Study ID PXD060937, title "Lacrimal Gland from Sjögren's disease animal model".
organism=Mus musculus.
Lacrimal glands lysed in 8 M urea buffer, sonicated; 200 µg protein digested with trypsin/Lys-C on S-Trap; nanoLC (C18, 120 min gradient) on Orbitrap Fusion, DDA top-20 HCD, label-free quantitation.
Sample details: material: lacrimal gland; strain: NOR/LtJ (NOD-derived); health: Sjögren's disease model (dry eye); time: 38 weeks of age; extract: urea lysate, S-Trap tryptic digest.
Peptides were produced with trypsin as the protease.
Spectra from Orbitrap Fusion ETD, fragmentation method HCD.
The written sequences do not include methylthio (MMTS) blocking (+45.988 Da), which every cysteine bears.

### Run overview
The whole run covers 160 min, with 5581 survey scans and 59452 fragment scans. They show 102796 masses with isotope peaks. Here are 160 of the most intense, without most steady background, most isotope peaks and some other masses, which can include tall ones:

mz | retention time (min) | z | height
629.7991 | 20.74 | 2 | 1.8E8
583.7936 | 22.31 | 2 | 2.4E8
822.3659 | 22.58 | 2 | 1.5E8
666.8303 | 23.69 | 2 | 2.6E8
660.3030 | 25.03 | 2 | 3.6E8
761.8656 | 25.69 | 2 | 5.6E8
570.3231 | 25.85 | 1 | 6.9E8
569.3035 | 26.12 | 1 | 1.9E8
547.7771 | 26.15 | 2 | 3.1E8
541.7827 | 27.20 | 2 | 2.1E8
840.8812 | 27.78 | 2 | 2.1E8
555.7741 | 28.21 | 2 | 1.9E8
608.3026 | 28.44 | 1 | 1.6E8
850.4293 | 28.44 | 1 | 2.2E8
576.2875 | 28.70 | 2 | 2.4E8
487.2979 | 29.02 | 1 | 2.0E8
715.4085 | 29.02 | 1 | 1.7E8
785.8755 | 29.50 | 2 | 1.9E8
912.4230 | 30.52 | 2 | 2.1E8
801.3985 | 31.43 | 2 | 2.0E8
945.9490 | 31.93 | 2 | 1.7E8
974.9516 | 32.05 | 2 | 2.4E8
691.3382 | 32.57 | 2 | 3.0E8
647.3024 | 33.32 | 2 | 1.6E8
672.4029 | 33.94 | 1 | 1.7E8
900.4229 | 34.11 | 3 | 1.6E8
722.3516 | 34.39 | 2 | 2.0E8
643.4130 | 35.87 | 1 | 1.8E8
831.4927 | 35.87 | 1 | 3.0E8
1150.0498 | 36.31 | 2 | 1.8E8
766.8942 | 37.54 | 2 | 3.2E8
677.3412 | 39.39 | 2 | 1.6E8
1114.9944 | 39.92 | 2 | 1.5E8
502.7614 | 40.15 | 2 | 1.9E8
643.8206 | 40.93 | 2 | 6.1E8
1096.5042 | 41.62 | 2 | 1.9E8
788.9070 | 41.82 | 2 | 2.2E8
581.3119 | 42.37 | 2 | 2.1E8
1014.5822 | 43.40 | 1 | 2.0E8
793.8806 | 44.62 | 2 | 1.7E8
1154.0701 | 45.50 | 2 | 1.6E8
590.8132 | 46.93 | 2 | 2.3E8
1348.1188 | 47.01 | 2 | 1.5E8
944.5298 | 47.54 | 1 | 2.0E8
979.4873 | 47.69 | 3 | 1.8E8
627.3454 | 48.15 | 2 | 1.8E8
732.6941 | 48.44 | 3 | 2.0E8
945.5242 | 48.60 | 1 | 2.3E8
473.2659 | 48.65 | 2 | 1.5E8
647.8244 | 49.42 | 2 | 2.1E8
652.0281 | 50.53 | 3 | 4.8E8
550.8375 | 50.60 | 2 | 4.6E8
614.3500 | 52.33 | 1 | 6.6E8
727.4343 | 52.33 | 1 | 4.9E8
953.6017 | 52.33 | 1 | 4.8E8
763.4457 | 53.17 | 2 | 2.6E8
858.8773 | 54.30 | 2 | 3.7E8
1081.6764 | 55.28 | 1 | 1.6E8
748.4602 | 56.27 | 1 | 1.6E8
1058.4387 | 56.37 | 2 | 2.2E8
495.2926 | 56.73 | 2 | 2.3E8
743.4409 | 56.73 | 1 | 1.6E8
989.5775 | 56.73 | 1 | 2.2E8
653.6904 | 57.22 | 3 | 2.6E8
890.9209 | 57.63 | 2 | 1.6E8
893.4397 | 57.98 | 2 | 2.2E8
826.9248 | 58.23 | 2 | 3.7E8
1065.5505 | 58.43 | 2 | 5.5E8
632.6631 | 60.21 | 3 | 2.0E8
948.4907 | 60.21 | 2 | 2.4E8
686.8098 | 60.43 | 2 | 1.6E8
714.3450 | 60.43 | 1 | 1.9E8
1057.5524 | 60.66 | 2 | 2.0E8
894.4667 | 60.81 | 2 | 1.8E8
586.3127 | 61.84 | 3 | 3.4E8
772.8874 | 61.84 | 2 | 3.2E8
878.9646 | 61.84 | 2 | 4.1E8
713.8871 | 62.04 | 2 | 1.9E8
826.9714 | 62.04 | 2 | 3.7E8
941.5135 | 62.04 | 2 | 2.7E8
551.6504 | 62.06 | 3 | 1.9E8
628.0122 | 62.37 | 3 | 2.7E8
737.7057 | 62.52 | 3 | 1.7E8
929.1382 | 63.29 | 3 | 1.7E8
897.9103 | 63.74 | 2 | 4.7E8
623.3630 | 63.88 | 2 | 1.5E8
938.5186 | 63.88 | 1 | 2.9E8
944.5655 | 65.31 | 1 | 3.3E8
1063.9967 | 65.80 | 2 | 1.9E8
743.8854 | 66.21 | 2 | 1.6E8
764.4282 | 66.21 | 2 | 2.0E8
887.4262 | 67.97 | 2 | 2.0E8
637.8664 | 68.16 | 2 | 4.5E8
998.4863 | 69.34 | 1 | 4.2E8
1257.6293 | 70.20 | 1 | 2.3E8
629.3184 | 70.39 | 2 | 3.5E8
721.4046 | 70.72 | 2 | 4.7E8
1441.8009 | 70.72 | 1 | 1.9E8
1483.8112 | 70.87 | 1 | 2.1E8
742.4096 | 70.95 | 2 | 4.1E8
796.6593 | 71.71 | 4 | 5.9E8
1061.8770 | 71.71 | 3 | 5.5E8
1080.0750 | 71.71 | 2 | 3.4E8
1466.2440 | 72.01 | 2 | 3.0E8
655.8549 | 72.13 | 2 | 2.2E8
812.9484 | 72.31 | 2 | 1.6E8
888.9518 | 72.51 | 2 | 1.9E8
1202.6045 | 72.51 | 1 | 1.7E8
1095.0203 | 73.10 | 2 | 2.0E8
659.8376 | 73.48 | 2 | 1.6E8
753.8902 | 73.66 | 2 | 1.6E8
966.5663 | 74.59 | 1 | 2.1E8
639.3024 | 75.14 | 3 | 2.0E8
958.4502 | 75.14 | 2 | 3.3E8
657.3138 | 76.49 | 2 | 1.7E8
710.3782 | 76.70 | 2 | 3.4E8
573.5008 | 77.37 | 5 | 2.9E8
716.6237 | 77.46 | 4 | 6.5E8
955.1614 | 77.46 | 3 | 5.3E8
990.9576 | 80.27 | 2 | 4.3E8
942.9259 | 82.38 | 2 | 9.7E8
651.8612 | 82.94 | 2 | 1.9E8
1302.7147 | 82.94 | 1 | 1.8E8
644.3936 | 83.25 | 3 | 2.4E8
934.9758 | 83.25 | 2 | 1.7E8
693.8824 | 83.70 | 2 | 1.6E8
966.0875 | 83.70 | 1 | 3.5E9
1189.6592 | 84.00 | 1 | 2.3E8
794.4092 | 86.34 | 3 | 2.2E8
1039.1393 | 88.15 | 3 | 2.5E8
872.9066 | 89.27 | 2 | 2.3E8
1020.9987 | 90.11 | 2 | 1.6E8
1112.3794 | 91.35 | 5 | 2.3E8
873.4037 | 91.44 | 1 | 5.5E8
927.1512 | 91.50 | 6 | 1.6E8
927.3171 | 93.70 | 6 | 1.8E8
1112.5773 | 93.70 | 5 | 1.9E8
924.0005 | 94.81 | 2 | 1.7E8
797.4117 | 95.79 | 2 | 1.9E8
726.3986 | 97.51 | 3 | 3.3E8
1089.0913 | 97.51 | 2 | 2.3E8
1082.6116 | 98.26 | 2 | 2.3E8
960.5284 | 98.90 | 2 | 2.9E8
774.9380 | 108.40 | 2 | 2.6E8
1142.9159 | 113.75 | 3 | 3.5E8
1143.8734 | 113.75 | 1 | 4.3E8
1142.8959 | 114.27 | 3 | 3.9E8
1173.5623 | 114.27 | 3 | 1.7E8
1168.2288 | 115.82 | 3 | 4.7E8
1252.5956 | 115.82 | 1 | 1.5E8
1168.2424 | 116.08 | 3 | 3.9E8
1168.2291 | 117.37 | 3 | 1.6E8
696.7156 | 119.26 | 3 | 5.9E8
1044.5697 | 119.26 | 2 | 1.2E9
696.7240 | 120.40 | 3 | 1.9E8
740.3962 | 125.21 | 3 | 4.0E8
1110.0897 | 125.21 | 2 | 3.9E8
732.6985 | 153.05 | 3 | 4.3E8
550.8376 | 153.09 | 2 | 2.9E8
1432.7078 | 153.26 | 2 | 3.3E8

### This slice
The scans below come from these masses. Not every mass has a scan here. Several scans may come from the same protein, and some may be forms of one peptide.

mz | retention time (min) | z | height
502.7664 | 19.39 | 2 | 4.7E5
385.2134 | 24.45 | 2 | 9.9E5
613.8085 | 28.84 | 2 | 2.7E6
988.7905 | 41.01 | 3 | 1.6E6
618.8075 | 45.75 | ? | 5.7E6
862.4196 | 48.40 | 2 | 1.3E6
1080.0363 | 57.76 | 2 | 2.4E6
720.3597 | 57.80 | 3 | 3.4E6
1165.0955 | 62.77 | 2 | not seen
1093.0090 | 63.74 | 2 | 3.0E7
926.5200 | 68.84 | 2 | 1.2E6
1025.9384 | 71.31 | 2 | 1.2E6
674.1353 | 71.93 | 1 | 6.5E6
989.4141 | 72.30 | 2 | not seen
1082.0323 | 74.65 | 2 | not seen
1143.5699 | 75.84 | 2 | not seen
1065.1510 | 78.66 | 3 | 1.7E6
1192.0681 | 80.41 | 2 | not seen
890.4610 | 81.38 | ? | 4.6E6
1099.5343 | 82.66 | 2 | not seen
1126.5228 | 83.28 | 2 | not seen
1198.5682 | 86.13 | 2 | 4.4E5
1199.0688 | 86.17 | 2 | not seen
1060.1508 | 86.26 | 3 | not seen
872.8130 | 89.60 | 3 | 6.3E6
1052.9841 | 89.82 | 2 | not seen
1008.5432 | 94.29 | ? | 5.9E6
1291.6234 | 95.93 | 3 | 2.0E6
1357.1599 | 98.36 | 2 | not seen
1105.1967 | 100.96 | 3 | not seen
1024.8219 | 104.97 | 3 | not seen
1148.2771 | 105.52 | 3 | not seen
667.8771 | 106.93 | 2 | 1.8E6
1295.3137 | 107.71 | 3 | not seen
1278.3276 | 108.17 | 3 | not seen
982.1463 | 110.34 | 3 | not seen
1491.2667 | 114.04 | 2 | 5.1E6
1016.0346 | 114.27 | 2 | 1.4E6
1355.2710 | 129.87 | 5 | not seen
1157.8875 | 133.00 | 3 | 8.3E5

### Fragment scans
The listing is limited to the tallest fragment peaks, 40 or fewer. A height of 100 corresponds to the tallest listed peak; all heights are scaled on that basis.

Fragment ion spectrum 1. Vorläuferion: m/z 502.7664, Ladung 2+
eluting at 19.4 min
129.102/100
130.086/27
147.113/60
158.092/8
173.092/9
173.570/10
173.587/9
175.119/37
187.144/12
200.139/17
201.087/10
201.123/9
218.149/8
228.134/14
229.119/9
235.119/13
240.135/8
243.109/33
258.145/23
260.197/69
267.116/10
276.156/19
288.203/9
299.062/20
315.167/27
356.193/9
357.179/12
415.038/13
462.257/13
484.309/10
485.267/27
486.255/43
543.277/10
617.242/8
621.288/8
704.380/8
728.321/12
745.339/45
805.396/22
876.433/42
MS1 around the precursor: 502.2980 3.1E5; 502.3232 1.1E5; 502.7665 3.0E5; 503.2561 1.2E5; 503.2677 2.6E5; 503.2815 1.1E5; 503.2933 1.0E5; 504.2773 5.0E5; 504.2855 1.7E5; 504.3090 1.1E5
Likeliest peptide: KEGLDMRR (fairly high); alternatively KLQETEEK (very low)
Source protein: Neuronal tyrosine-phosphorylated phosphoinositide-3-kinase adapter 1 (Nyap1, Q3URQ9)
Interpreted peaks for the leading candidate: 158.092 [y1-NH3]; 175.119 [y1]; 240.135 [b2-H2O]; 258.145 [b2]; 315.167 [b3]; 462.257 [y3]; 543.277 [b5]; 876.433 [y7]

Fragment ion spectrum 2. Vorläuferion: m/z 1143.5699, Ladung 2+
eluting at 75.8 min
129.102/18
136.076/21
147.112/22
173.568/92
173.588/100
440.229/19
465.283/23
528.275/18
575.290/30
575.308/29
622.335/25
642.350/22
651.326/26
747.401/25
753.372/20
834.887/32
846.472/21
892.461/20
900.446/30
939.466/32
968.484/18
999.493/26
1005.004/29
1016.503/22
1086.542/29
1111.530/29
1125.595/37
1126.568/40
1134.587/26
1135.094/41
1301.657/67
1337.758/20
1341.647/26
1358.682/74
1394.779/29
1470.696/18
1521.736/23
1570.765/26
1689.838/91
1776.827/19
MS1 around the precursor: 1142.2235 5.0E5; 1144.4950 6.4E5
Likeliest peptide: GPLELSPAYGPPGSALGFPESSR (fairly high)
Source protein: Protein transport protein Sec16A (Sec16a, E9QAT4)
Interpreted peaks: 136.076 [imm(Y)]; 575.290 [y5]; 651.326 [y13^2+]; 747.401 [b8-H2O]; 892.461 [y8]; 1134.587 [precursor-H2O^2+]; 1135.094 [precursor-H2O^2+ 13C]; 1301.657 [y13]; 1341.647 [y14-NH3]; 1358.682 [y14]; 1521.736 [y15]; 1689.838 [y17]

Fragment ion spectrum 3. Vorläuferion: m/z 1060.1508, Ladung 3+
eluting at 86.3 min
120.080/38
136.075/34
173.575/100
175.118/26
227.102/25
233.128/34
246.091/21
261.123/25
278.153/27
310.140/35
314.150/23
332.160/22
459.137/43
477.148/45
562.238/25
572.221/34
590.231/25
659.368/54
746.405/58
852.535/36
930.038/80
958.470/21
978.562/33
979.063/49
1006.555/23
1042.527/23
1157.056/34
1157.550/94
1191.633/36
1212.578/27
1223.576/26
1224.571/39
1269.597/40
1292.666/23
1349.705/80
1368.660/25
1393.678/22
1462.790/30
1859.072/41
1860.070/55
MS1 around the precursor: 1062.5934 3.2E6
Likeliest peptide: CPETLFQPSFIGMESAGIHETTYNSIMK as its M+1 isotope (low)
Source protein: Actin, alpha cardiac muscle 1 (Actc1, P68033) (or a close relative), if the peptide is right
Interpreted peaks: 120.080 [imm(F)]; 136.075 [imm(Y)]; 261.123 [y2-NH3]; 278.153 [y2]; 314.150 [internal PSF-H2O]; 332.160 [internal PSF]; 459.137 [b4-H2O]; 477.148 [b4]; 562.238 [a5]; 572.221 [b5-H2O]; 590.231 [b5]; 1157.056 [y21^2+]; 1157.550 [y21^2+ 13C]; 1212.578 [y22-NH3^2+]; 1223.576 [y10]; 1224.571 [y10 13C]; 1393.678 [y12]

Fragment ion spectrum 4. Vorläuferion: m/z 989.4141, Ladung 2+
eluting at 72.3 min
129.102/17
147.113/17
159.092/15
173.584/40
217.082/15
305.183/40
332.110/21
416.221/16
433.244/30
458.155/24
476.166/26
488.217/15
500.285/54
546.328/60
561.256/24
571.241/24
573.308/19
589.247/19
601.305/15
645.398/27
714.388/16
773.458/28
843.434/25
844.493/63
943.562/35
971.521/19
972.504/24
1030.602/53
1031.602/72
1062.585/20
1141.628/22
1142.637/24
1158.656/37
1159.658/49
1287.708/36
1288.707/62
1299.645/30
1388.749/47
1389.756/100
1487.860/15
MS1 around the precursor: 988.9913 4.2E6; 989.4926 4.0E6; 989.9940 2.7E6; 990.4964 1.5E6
Likeliest peptide: WNDNCPSWNTVDPEVR (low)
Source protein: Calpain-2 catalytic subunit (Capn2, O08529), if the peptide is right
Interpreted peaks: 159.092 [imm(W)]; 500.285 [y4]; 714.388 [y6]; 1299.645 [y11]
Another precursor seems to contribute: TDDSGLTEQSVAQVLQSAK, 2+, precursor 988.99. Ions: 147.113 [y1]; 217.082 [b2]; 305.183 [y3]; 332.110 [b3]; 433.244 [y4]; 546.328 [y5]; 589.247 [b6]; 844.493 [y8]; 943.562 [y9]

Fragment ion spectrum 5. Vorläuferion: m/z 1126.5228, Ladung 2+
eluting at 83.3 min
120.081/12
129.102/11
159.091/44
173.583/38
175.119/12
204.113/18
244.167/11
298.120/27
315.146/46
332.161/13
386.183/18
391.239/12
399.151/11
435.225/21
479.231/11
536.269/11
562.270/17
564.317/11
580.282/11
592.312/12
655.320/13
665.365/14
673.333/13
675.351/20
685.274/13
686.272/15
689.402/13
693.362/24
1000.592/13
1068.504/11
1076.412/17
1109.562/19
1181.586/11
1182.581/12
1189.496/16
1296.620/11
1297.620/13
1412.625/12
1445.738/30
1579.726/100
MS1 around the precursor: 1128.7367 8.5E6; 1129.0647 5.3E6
Likeliest peptide: WQASSLPADDLCTENAIMLK (fairly high)
Source protein: Cytoplasmic dynein 1 heavy chain 1 (Dync1h1, Q9JHU4)
Interpreted peaks: 129.102 [y1-H2O]; 159.091 [imm(W)]; 298.120 [b2-NH3]; 315.146 [b2]; 386.183 [b3]; 391.239 [y3]; 399.151 [internal PADD]; 655.320 [b6-H2O]; 673.333 [b6]; 689.402 [y6]; 1068.504 [y9]; 1181.586 [y10]; 1182.581 [y10 13C]; 1296.620 [y11]; 1297.620 [y11 13C]; 1579.726 [y14]

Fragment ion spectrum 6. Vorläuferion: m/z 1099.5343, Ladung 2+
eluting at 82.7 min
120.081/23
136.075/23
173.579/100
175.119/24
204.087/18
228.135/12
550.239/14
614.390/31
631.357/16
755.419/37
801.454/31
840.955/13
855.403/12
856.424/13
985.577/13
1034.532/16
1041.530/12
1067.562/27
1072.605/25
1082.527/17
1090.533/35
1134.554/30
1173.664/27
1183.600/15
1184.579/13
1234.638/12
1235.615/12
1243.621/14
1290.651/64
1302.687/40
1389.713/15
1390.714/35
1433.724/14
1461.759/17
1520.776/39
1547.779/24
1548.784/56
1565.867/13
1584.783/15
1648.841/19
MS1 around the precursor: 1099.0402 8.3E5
Likeliest peptide: FSSDLQSMETSALGLTQINR (fairly high)
Source protein: Galectin-8 (Lgals8, Q9JL15)
Interpreted peaks: 120.081 [imm(F)]; 175.119 [y1]; 631.357 [y5]; 801.454 [y7]; 985.577 [y9]; 1072.605 [y10]; 1090.533 [precursor-H2O^2+]; 1173.664 [y11]; 1302.687 [y12]; 1433.724 [y13]; 1520.776 [y14]; 1648.841 [y15]

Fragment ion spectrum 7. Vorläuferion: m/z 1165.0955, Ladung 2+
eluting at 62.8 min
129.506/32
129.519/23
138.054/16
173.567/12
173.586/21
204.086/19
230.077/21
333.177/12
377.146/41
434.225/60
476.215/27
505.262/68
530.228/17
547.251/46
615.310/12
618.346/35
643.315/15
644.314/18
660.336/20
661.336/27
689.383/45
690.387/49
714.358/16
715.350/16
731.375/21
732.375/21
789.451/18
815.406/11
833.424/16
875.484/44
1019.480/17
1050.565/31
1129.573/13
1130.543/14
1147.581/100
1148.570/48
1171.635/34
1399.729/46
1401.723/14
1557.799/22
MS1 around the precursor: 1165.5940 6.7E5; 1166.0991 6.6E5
Likeliest peptide: WTNLGTVGTPMPAQPSTVSSGLK (low)
Source protein: Amyloid beta A4 precursor protein-binding family B member 1-interacting protein (Apbb1ip, Q8R5A3), if the peptide is right
Interpreted peaks: 643.315 [y13-NH3^2+]; 875.484 [y9]; 1171.635 [y12]; 1399.729 [y14]; 1557.799 [y16]

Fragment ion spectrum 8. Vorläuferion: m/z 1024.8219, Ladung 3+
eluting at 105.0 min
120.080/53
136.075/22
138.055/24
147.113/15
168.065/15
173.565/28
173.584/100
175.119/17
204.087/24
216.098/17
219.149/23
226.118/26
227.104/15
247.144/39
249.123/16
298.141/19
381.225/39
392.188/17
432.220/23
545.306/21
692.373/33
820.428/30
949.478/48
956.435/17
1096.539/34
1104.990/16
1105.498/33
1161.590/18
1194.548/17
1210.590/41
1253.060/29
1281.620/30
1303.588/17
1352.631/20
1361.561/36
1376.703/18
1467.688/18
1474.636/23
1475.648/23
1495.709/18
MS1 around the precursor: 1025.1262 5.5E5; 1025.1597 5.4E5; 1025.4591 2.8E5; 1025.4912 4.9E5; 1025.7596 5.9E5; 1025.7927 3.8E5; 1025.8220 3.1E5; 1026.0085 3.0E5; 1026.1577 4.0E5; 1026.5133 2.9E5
Likeliest peptide: VFLYEVLPEAPFFLECNSFTSPDPHK (low)
Source protein: Coronin-7 (Coro7, Q9D2V7), if the peptide is right
Interpreted peaks: 120.080 [imm(F)]; 136.075 [imm(Y)]; 147.113 [y1]; 219.149 [a2]; 247.144 [b2]; 298.141 [internal PEA]; 381.225 [y3]; 1104.990 [y19^2+]; 1105.498 [y19^2+ 13C]

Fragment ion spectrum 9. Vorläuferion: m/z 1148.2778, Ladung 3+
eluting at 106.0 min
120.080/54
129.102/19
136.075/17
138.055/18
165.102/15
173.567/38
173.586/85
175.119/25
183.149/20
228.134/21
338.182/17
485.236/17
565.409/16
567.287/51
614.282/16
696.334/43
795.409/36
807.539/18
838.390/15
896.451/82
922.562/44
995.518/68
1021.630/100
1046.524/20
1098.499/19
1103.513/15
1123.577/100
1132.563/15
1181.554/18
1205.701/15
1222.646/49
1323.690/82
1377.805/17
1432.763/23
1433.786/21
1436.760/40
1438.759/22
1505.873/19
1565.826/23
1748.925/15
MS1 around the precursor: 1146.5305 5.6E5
Likeliest peptide: unassigned

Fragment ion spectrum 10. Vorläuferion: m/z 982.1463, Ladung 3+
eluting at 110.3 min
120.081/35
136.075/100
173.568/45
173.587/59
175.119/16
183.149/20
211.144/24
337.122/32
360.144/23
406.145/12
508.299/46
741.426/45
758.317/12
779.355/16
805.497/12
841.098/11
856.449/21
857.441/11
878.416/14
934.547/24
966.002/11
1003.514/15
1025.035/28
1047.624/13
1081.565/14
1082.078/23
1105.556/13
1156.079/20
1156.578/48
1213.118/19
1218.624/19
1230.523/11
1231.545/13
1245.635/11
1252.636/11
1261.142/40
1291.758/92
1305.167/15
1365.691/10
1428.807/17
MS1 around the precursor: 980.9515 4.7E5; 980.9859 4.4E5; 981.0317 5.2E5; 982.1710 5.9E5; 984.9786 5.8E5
Likeliest peptide: (+42.01)-MYSPICLTQDEFHPFIEALLPHVR (low); alternatively (+42.01)-MYSPLCLTQDEFHPFIEALLPHVR (low)
Source protein: Nuclear factor 1 B-type (Nfib, P97863) (or a close relative)
Interpreted peaks for the leading candidate: 120.081 [imm(F)]; 136.075 [imm(Y)]; 175.119 [y1]; 183.149 [internal PI-CO]; 211.144 [internal PI]; 337.122 [b2]; 360.144 [internal PIC]; 406.145 [b3-H2O]; 508.299 [y4]; 805.497 [y7]; 841.098 [y21^3+]; 934.547 [y8]; 966.002 [y16-NH3^2+]; 1025.035 [y17^2+]; 1047.624 [y9]; 1081.565 [y18^2+]; 1156.079 [y19^2+]; 1156.578 [y19^2+ 13C]; 1252.636 [y21-NH3^2+]; 1261.142 [y21^2+]; 1291.758 [y11]; 1428.807 [y12]

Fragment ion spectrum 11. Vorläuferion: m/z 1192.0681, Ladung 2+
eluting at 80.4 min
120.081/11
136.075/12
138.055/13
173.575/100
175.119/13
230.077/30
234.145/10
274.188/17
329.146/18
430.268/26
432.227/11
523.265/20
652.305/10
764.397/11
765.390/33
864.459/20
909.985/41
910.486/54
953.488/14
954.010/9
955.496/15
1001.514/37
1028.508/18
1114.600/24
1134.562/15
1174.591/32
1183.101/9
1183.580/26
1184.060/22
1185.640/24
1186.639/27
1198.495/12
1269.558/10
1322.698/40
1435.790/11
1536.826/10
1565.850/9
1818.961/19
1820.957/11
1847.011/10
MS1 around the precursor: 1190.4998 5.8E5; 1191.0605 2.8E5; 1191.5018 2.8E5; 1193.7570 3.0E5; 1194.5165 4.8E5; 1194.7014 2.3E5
Likeliest peptide: DNVCSPGGATIHALHVLESGGFR (high)
Source protein: Pyrroline-5-carboxylate reductase 1, mitochondrial (Pycr1, Q922W5)
Interpreted peaks: 120.081 [imm(F)]; 175.119 [y1]; 230.077 [b2]; 329.146 [b3]; 523.265 [y5]; 652.305 [y6]; 765.390 [y7]; 864.459 [y8]; 909.985 [y18^2+]; 910.486 [y18^2+ 13C]; 1001.514 [y9]; 1114.600 [y10]; 1134.562 [y22^2+]; 1185.640 [y11]; 1186.639 [y11 13C]; 1198.495 [b12]; 1322.698 [y12]; 1435.790 [y13]; 1536.826 [y14]; 1818.961 [y18]

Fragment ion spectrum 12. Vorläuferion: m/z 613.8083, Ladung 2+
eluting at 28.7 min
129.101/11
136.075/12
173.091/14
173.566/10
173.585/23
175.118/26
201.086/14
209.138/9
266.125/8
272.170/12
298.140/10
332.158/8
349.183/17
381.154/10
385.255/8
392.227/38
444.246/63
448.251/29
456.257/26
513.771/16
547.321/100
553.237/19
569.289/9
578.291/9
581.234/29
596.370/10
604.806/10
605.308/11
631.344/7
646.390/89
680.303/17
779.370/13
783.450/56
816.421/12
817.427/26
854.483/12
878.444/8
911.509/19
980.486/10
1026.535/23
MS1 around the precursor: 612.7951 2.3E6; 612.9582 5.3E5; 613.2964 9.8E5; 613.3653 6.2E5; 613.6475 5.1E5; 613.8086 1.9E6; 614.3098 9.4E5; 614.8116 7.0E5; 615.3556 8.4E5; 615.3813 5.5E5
Likeliest peptide: AEDGAHVVVSSR (high)
Source protein: Dehydrogenase/reductase SDR family member 4 (Dhrs4, Q99LB2)
Interpreted peaks: 173.091 [a2]; 175.118 [y1]; 201.086 [b2]; 266.125 [internal GAH]; 332.158 [y3-NH3]; 349.183 [y3]; 381.154 [internal DGAH]; 392.227 [y7^2+]; 448.251 [y4]; 456.257 [y9^2+]; 513.771 [y10^2+]; 547.321 [y5]; 553.237 [a6]; 569.289 [y11-H2O^2+]; 578.291 [y11^2+]; 581.234 [b6]; 604.806 [precursor-H2O^2+]; 605.308 [precursor-H2O^2+ 13C]; 646.390 [y6]; 680.303 [b7]; 779.370 [b8]; 783.450 [y7]; 854.483 [y8]; 878.444 [b9]; 911.509 [y9]; 1026.535 [y10]

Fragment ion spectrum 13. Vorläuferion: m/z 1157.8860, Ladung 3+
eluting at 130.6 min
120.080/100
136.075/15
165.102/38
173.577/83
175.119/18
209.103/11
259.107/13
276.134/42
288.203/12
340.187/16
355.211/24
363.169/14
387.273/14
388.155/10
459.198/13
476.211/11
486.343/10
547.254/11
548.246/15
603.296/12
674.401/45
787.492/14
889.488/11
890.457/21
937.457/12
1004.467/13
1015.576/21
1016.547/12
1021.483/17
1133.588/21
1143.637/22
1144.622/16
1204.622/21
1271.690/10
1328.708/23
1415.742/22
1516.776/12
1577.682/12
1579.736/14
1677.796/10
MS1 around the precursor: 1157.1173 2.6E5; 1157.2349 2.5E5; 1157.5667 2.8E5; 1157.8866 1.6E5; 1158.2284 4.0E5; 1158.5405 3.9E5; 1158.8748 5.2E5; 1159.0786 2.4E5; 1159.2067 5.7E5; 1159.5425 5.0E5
Likeliest peptide: unidentified

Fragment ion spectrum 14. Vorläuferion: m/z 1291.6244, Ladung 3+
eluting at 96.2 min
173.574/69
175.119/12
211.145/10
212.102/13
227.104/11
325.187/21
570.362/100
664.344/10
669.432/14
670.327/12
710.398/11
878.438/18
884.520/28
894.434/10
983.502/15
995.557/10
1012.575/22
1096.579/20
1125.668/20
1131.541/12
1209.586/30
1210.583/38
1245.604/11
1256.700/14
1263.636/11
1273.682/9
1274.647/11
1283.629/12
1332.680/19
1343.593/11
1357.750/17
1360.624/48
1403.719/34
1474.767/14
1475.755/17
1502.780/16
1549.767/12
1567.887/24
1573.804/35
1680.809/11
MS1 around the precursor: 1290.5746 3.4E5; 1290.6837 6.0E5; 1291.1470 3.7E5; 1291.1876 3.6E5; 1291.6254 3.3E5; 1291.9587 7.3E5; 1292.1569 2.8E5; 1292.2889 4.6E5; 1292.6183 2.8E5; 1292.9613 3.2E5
Likeliest peptide: QTRPVQSWLCDPDAMEQGDTPLTMLQSQVPNIVK as its M+1 isotope (fairly high)
Source protein: Cullin-associated NEDD8-dissociated protein 1 (Cand1, Q6ZQ38)
Interpreted peaks: 211.145 [internal PL]; 212.102 [b2-H2O]; 325.187 [internal PVQ]; 570.362 [y5]; 669.432 [y6]; 710.398 [b6]; 884.520 [y8]; 983.502 [b8]; 995.557 [y9-NH3]; 1012.575 [y9]; 1096.579 [b9]; 1125.668 [y10]; 1245.604 [b10]; 1256.700 [y11]; 1343.593 [b11-NH3]; 1357.750 [y12]; 1360.624 [b11]; 1567.887 [y14]

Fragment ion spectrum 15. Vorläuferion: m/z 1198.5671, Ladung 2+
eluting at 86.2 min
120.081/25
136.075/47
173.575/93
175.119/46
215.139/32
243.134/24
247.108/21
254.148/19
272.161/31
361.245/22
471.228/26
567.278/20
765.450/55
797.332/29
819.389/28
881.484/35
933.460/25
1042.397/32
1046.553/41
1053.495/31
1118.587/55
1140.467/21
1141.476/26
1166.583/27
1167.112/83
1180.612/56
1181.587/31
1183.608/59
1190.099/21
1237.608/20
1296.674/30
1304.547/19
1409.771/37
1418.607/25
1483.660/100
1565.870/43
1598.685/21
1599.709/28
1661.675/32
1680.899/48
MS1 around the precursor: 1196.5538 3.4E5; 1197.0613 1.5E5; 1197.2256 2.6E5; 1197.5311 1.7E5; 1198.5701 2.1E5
Likeliest peptide: AVTLQGNLDPCALYASEEEIGR as its M+1 isotope (fairly high)
Source protein: Uroporphyrinogen decarboxylase (Urod, P70697)
Interpreted peaks: 136.075 [imm(Y)]; 175.119 [y1]; 254.148 [b3-H2O]; 272.161 [b3]; 819.389 [y7]; 1053.495 [y9]; 1166.583 [y10]; 1237.608 [y11]; 1483.660 [y13]; 1598.685 [y14]

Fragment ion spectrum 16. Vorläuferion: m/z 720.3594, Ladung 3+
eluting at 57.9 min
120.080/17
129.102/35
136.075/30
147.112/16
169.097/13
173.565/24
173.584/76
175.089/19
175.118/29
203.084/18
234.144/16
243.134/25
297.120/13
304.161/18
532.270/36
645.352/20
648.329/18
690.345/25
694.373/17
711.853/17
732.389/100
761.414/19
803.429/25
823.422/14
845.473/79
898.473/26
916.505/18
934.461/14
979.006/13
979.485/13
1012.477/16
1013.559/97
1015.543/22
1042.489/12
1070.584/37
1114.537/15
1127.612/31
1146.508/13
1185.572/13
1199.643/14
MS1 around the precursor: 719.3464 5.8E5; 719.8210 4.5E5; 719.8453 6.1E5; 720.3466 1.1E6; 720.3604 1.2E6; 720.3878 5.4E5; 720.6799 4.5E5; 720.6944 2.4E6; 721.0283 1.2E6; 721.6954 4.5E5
Likeliest peptide: MANSEEELKNPAISLVEER (high)
Source protein: Carbohydrate sulfotransferase 1 (Chst1, Q9EQC0)
Interpreted peaks: 169.097 [internal PA]; 175.089 [a2]; 175.118 [y1]; 203.084 [b2]; 243.134 [internal EL]; 304.161 [y2]; 532.270 [y4]; 645.352 [y5]; 732.389 [y6]; 845.473 [y7]; 916.505 [y8]; 979.006 [y17^2+]; 1013.559 [y9]; 1127.612 [y10]; 1146.508 [b10]

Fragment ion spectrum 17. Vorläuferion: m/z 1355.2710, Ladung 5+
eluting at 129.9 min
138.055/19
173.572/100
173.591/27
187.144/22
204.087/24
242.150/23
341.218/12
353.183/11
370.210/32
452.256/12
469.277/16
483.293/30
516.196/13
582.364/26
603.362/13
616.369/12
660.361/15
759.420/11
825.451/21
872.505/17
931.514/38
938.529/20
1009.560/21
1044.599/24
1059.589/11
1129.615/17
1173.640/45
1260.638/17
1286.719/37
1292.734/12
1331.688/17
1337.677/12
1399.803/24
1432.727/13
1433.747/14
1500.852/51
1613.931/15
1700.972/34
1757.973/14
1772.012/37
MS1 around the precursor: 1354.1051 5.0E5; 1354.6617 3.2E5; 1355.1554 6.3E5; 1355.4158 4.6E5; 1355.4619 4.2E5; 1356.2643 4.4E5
Likeliest peptide: no reliable match

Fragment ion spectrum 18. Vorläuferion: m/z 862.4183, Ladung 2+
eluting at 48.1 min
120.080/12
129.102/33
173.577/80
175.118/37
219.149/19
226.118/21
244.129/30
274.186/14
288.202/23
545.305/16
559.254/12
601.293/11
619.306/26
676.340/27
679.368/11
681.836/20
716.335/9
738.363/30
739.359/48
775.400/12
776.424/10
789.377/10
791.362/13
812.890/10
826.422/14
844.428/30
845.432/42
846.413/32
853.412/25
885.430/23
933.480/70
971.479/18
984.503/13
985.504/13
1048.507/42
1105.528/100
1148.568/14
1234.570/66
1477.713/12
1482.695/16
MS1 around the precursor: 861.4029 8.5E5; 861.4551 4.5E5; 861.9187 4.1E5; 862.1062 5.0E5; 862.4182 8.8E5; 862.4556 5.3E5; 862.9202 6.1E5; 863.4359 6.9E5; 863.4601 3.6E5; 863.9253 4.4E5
Likeliest peptide: unassigned

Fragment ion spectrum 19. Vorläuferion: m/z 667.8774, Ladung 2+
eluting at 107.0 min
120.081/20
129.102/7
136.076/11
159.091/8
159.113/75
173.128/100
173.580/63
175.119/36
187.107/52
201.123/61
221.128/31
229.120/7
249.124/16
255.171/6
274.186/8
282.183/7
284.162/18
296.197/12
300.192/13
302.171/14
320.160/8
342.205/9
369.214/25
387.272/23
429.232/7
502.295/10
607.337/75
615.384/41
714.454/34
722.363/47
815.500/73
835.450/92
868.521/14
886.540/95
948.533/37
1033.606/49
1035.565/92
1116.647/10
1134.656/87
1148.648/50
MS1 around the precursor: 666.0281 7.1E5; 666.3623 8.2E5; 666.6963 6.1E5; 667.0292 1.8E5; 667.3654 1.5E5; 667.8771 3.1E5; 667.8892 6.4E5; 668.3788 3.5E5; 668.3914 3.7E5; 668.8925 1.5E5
Likeliest peptide: SVLSILDWFVR (high)
Source protein: Alpha-N-acetylgalactosaminidase (Naga, Q9QWR8)
Interpreted peaks: 120.081 [imm(F)]; 159.091 [imm(W)]; 159.113 [a2]; 175.119 [y1]; 187.107 [b2]; 229.120 [internal LD]; 274.186 [y2]; 282.183 [b3-H2O]; 300.192 [b3]; 342.205 [internal ILD]; 369.214 [b4-H2O]; 429.232 [internal SILD]; 607.337 [y4]; 722.363 [y5]; 835.450 [y6]; 948.533 [y7]; 1035.565 [y8]; 1148.648 [y9]
Another precursor seems to contribute: TVTFATVIDIVR, 2+, precursor 667.89. Ions: 201.123 [b2]; 302.171 [b3]; 387.272 [y3]; 615.384 [y5]; 714.454 [y6]; 815.500 [y7]; 886.540 [y8]; 1033.606 [y9]; 1134.656 [y10]

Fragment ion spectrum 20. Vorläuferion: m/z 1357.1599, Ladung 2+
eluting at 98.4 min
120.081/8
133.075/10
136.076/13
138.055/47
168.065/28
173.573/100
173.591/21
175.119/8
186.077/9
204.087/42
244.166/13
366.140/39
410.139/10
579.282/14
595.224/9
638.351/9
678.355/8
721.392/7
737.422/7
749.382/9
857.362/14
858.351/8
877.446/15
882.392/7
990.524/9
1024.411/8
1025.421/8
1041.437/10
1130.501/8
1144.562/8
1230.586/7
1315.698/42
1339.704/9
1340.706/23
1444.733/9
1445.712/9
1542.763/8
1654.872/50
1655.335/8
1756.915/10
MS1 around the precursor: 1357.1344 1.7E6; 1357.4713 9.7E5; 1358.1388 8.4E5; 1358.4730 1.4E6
Likeliest peptide: VYMDYNATTPLEPEVIQAVTEAMK (fairly high)
Source protein: Selenocysteine lyase (Scly, Q9JLI6)
Interpreted peaks: 136.076 [imm(Y)]; 410.139 [internal YMD]; 579.282 [y5]; 638.351 [internal PEVIQA]; 678.355 [y6]; 749.382 [y7]; 857.362 [b7]; 877.446 [y8]; 990.524 [y9]; 1041.437 [b9-H2O]; 1315.698 [y12]; 1444.733 [y13]; 1654.872 [y15]

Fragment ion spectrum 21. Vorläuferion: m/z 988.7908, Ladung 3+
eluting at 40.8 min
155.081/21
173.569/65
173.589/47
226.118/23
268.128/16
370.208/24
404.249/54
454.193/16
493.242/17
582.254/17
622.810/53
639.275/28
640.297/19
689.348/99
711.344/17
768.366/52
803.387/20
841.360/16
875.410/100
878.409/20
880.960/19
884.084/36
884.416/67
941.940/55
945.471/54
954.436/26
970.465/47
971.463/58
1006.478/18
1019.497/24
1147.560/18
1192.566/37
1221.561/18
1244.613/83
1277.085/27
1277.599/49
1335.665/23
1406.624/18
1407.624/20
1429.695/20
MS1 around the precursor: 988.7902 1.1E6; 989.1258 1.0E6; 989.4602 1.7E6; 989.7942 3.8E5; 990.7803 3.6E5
Likeliest peptide: unknown

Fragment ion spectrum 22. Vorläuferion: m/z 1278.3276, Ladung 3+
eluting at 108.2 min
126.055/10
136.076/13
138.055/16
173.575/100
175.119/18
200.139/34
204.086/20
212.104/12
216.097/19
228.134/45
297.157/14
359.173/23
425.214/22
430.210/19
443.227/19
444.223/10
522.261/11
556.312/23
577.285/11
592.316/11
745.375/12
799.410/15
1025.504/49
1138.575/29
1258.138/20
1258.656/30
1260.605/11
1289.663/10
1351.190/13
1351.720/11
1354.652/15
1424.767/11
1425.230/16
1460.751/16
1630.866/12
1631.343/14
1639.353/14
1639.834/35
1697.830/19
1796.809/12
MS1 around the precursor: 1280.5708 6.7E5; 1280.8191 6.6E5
Likeliest peptide: NLSQLPNFAFSVPLAYFLLSQQTDLPEHELSSAR (fairly high)
Source protein: Ribosome quality control complex subunit TCF25 (Tcf25, Q8R3L2)
Interpreted peaks: 136.076 [imm(Y)]; 175.119 [y1]; 200.139 [a2]; 212.104 [internal PN]; 216.097 [internal SQ]; 228.134 [b2]; 297.157 [b3-H2O]; 359.173 [internal PNF]; 425.214 [b4-H2O]; 430.210 [internal PNFA]; 443.227 [b4]; 556.312 [b5]; 592.316 [internal PLAYF]; 799.410 [y7]; 1025.504 [y9]; 1138.575 [y10]; 1258.138 [y22^2+]; 1351.190 [y24^2+]; 1354.652 [y12]; 1639.353 [y29^2+]; 1697.830 [y15]

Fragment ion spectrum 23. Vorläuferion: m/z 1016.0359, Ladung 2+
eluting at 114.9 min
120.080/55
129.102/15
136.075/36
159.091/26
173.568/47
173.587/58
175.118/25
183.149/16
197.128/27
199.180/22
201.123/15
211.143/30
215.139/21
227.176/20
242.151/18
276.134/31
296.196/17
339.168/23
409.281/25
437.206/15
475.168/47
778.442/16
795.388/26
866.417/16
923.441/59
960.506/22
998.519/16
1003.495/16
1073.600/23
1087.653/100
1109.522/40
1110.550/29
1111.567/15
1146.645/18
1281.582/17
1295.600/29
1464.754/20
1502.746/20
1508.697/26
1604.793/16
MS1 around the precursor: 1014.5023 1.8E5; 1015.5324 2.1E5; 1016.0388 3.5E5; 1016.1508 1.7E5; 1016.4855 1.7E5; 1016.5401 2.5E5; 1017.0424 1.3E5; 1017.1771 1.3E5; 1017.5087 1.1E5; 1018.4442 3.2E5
Likeliest peptide: QLDPLCDIPLVGFINSLK (low); alternatively LISLTDENALAGNEELTVK as its M+1 isotope (very low)
Source protein: U3 small nucleolar RNA-interacting protein 2 (Rrp9, Q91WM3), if the peptide is right
Interpreted peaks for the leading candidate: 120.080 [imm(F)]; 129.102 [y1-H2O]; 242.151 [b2]; 339.168 [b3-H2O]; 437.206 [b4-NH3]; 475.168 [internal DPLC]; 778.442 [y7]; 1087.653 [y10]; 1464.754 [y13]

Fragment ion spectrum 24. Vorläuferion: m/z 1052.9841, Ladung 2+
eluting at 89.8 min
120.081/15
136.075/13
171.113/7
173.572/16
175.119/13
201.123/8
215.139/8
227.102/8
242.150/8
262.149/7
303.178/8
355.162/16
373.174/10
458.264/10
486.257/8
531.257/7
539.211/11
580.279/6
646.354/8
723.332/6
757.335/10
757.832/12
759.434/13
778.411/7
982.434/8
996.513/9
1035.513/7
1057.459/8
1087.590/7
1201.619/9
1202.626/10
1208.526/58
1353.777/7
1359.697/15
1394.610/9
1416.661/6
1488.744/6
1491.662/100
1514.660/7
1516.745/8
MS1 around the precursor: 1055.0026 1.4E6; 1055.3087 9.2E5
Likeliest peptide: GLSDLQPWPEQMAIACGSR (high)
Source protein: Dolichyl-phosphate beta-glucosyltransferase (Alg5, Q9DB25)
Interpreted peaks: 171.113 [b2]; 175.119 [y1]; 201.123 [internal LS]; 227.102 [internal PE]; 242.150 [internal LQ]; 262.149 [y2]; 355.162 [b4-H2O]; 373.174 [b4]; 458.264 [a5]; 486.257 [b5]; 539.211 [y5]; 723.332 [y7]; 982.434 [y9]; 1208.526 [y11]; 1394.610 [y12]; 1491.662 [y13]

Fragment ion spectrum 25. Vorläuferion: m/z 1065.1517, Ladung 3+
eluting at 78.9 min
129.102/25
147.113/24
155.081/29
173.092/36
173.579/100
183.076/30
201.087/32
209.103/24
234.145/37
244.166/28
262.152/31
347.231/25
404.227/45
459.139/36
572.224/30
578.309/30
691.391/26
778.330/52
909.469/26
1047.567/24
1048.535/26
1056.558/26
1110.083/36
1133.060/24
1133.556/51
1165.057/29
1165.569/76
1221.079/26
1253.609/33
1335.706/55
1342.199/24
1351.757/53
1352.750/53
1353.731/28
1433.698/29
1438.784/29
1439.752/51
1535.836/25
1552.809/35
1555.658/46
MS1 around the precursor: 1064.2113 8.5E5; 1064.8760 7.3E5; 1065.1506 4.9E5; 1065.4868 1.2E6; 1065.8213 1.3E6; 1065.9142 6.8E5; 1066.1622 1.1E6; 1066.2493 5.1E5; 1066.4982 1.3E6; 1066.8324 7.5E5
Likeliest peptide: CPETLFQPSFIGM(+15.99)ESAGIHETTYNSIMK (very low); alternatively CPETLFQPSFIGMESAGIHETTYNSIM(+15.99)K (very low)
Source protein: Actin, alpha cardiac muscle 1 (Actc1, P68033) (or a close relative), if the peptide is right
Interpreted peaks for the leading candidate: 129.102 [y1-H2O]; 147.113 [y1]; 459.139 [b4-H2O]; 572.224 [b5-H2O]; 1165.057 [y21^2+]

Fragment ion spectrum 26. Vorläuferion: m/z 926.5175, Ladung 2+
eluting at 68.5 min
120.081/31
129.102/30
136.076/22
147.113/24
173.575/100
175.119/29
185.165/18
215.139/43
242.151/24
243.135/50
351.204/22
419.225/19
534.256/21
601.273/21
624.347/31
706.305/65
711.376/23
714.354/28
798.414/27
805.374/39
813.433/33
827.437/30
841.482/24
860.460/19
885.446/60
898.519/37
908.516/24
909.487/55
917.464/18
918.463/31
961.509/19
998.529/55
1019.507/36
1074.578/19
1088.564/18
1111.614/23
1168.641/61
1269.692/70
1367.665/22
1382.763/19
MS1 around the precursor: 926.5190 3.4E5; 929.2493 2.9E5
Likeliest peptide: LVEQLTGLISSSPGPPTR (fairly high)
Source protein: HEAT repeat-containing protein 5B (Heatr5b, Q8C547)
Interpreted peaks: 175.119 [y1]; 185.165 [a2]; 624.347 [y6]; 711.376 [y7]; 798.414 [y8]; 885.446 [y9]; 998.529 [y10]; 1111.614 [y11]; 1168.641 [y12]; 1269.692 [y13]; 1382.763 [b14]

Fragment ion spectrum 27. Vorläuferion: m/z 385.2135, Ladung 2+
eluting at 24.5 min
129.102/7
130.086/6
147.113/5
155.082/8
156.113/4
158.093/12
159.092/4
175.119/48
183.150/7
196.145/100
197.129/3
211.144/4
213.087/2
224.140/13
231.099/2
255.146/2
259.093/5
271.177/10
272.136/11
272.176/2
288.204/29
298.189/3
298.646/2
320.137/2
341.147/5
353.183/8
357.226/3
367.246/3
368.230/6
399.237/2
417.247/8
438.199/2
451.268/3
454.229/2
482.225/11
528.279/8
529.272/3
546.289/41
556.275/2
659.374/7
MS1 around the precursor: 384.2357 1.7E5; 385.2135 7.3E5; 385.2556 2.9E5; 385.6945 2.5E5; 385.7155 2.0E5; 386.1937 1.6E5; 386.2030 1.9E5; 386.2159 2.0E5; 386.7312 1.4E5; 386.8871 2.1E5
Likeliest peptide: SPAPELR (medium)
Source protein: cDNA sequence BC034090 (BC034090, A0A087WP46), if the peptide is right
Interpreted peaks: 158.093 [y1-NH3]; 175.119 [y1]; 271.177 [y2-NH3]; 288.204 [y2]; 353.183 [b4]; 399.237 [y3-H2O]; 417.247 [y3]; 454.229 [a5]; 482.225 [b5]

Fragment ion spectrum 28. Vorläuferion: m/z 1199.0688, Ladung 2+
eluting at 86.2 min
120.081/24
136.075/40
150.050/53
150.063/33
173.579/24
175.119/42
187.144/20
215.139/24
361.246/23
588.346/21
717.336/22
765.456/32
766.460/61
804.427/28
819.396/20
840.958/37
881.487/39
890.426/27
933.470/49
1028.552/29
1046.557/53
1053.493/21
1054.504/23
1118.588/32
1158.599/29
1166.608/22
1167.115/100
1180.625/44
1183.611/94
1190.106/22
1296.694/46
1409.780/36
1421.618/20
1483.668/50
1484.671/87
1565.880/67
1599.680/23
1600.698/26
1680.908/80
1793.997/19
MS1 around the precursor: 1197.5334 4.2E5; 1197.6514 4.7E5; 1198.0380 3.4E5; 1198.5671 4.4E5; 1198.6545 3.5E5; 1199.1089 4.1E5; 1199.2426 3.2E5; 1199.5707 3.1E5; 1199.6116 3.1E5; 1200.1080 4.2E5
Likeliest peptide: AVTLQGNLDPCALYASEEEIGR as its M+2 isotope (low)
Source protein: Uroporphyrinogen decarboxylase (Urod, P70697), if the peptide is right
Interpreted peaks: 136.075 [imm(Y)]; 175.119 [y1]; 819.396 [y7]; 890.426 [y8]; 1053.493 [y9]; 1054.504 [y9 13C]; 1483.668 [y13]; 1484.671 [y13 13C]

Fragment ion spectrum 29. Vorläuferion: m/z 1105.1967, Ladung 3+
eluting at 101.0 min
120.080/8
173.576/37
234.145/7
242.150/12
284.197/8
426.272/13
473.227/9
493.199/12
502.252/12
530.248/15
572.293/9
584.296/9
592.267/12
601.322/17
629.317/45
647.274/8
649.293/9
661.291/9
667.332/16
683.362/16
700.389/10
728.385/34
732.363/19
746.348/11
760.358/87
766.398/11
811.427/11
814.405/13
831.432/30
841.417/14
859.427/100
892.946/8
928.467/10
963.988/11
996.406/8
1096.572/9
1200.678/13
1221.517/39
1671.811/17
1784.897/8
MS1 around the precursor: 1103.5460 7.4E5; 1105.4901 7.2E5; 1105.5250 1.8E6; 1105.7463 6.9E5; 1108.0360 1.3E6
Likeliest peptide: TICTVPIIDVISGNTYEIIPQGGGDEDGYAR as its M+1 isotope (very low)
Source protein: N-acetylgalactosaminyltransferase 7 (Galnt7, Q80VA0), if the peptide is right
Interpreted peaks: 996.406 [y10]; 1221.517 [y12]

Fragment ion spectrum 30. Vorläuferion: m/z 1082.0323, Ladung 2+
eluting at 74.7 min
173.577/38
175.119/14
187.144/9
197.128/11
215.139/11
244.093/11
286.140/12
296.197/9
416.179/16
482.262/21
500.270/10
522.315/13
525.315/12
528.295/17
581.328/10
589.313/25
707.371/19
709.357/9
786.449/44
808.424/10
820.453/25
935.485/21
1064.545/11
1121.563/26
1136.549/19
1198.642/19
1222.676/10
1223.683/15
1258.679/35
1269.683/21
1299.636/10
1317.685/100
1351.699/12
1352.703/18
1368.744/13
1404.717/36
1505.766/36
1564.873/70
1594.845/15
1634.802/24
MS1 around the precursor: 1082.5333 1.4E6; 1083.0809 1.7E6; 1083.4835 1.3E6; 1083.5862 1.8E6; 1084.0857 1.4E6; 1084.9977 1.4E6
Likeliest peptide: TAQDLETSPVWDLGSSSLTR (high)
Source protein: Protein transport protein Sec16A (Sec16a, E9QAT4)
Interpreted peaks: 175.119 [y1]; 286.140 [internal TSP]; 416.179 [b4]; 707.371 [y7]; 820.453 [y8]; 935.485 [y9]; 1121.563 [y10]; 1317.685 [y12]; 1404.717 [y13]; 1505.766 [y14]; 1634.802 [y15]
Another precursor seems to contribute: TLLGDVPVVADPTVPNVTVTR, 2+, precursor 1082.10. Ions: 215.139 [b2]; 500.270 [b5]; 786.449 [y7]; 1198.642 [y11]; 1269.683 [y12]; 1564.873 [y15]

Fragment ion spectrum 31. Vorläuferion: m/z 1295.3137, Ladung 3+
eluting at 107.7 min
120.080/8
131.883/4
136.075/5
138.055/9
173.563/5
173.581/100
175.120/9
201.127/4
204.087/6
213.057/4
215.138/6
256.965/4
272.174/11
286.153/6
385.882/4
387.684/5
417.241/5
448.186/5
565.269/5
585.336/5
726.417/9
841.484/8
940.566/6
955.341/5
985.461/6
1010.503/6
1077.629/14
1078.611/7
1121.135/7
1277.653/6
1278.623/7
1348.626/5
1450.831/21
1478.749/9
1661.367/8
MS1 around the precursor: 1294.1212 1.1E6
Likeliest peptide: SGSSFVGQLFNQHMDVFYLFEPLYHVQNTLIPR (fairly high)
Source protein: Carbohydrate sulfotransferase 1 (Chst1, Q9EQC0)
Interpreted peaks: 120.080 [imm(F)]; 136.075 [imm(Y)]; 175.120 [y1]; 272.174 [y2]; 448.186 [b5-H2O]; 565.269 [b6]; 940.566 [y8]; 1010.503 [b10]; 1077.629 [y9]; 1450.831 [y12]

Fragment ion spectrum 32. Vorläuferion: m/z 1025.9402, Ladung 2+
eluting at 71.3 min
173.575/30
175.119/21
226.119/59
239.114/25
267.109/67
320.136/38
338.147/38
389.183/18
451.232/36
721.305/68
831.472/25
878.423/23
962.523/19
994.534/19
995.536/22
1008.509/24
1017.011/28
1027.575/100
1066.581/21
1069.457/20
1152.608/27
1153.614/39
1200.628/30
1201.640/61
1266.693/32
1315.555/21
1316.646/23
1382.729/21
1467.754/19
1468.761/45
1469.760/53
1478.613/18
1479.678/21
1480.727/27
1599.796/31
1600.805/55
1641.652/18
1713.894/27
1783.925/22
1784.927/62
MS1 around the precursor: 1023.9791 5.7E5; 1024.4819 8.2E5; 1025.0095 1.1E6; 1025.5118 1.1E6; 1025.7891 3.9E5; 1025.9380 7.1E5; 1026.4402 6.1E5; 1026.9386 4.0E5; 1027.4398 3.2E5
Likeliest peptide: IAPQYYDMSNFPQCEAK (low)
Source protein: ATP-dependent RNA helicase DHX15 (Dhx15, O35286), if the peptide is right
Interpreted peaks: 721.305 [y6]; 1069.457 [b9]; 1641.652 [y13]
Another precursor seems to contribute: HEALMSDLSAYGSSIQALR, 2+, precursor 1025.01. Ions: 175.119 [y1]; 267.109 [b2]; 338.147 [b3]; 451.232 [b4]; 831.472 [y8]; 994.534 [y9]; 1152.608 [y11]

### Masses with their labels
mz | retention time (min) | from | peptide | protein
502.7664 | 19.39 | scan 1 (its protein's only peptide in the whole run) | KEGLDMRR | Nyap1 (rests on one peptide)
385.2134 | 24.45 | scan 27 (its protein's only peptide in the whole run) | SPAPELR (uncertain) | cDNA sequence BC034090 (A0A087WP46), if the peptide is right (rests on one peptide)
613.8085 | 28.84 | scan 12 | AEDGAHVVVSSR | Dhrs4
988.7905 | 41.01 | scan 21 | no label | -
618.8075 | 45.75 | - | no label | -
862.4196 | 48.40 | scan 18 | no label | -
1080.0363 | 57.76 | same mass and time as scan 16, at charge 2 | MANSEEELKNPAISLVEER | Chst1
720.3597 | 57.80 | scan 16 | MANSEEELKNPAISLVEER | Chst1
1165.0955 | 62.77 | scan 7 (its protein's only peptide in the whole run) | WTNLGTVGTPMPAQPSTVSSGLK (uncertain) | Apbb1ip, if the peptide is right (rests on one peptide)
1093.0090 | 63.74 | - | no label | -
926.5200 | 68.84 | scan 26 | LVEQLTGLISSSPGPPTR | Heatr5b
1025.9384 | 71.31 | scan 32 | IAPQYYDMSNFPQCEAK (uncertain) | Dhx15, if the peptide is right
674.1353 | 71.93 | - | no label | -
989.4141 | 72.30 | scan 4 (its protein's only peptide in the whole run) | WNDNCPSWNTVDPEVR (uncertain) | Capn2, if the peptide is right (rests on one peptide)
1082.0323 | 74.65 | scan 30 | TAQDLETSPVWDLGSSSLTR | Sec16a
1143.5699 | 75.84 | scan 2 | GPLELSPAYGPPGSALGFPESSR | Sec16a
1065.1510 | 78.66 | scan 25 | CPETLFQPSFIGM(+15.99)ESAGIHETTYNSIMK (only a guess) | Actc1 (or a close relative), if the peptide is right
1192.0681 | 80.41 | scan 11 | DNVCSPGGATIHALHVLESGGFR | Pycr1
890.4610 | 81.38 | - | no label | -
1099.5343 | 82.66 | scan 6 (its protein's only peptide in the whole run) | FSSDLQSMETSALGLTQINR | Lgals8 (rests on one peptide)
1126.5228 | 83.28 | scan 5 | WQASSLPADDLCTENAIMLK | Dync1h1
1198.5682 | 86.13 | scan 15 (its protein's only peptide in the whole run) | AVTLQGNLDPCALYASEEEIGR as its M+1 isotope | Urod (rests on one peptide)
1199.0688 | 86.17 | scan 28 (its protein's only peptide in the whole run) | AVTLQGNLDPCALYASEEEIGR as its M+2 isotope (uncertain) | Urod, if the peptide is right (rests on one peptide)
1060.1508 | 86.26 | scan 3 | CPETLFQPSFIGMESAGIHETTYNSIMK as its M+1 isotope (uncertain) | Actc1 (or a close relative), if the peptide is right
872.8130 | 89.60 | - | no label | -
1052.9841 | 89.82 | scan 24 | GLSDLQPWPEQMAIACGSR | Alg5
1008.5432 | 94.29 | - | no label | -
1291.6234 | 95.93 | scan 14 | QTRPVQSWLCDPDAMEQGDTPLTMLQSQVPNIVK as its M+1 isotope | Cand1
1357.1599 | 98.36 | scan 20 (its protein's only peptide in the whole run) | VYMDYNATTPLEPEVIQAVTEAMK | Scly (rests on one peptide)
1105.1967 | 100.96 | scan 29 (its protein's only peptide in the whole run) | TICTVPIIDVISGNTYEIIPQGGGDEDGYAR as its M+1 isotope (only a guess) | Galnt7, if the peptide is right (rests on one peptide)
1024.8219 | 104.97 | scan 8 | VFLYEVLPEAPFFLECNSFTSPDPHK (uncertain) | Coro7, if the peptide is right
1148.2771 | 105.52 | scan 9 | no label | -
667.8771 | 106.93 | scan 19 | SVLSILDWFVR | Naga
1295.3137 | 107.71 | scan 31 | SGSSFVGQLFNQHMDVFYLFEPLYHVQNTLIPR | Chst1
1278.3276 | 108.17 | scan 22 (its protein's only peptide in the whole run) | NLSQLPNFAFSVPLAYFLLSQQTDLPEHELSSAR | Tcf25 (rests on one peptide)
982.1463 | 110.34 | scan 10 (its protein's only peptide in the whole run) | (+42.01)-MYSPICLTQDEFHPFIEALLPHVR (I or L uncertain) | Nfib (or a close relative) (rests on one peptide)
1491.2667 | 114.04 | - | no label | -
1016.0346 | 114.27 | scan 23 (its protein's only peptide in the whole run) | QLDPLCDIPLVGFINSLK (uncertain) | Rrp9, if the peptide is right (rests on one peptide)
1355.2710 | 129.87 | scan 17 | no label | -
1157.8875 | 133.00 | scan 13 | no label | -

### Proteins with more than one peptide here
- Scans 2 and 30: 2 peptides of Protein transport protein Sec16A (Sec16a, E9QAT4). These scans cover residues 1990-2012 and 2079-2098 of its 2357 residues.
- Scans 16 and 31: 2 peptides of Carbohydrate sulfotransferase 1 (Chst1, Q9EQC0). These scans cover residues 71-103 and 387-405 of its 411 residues.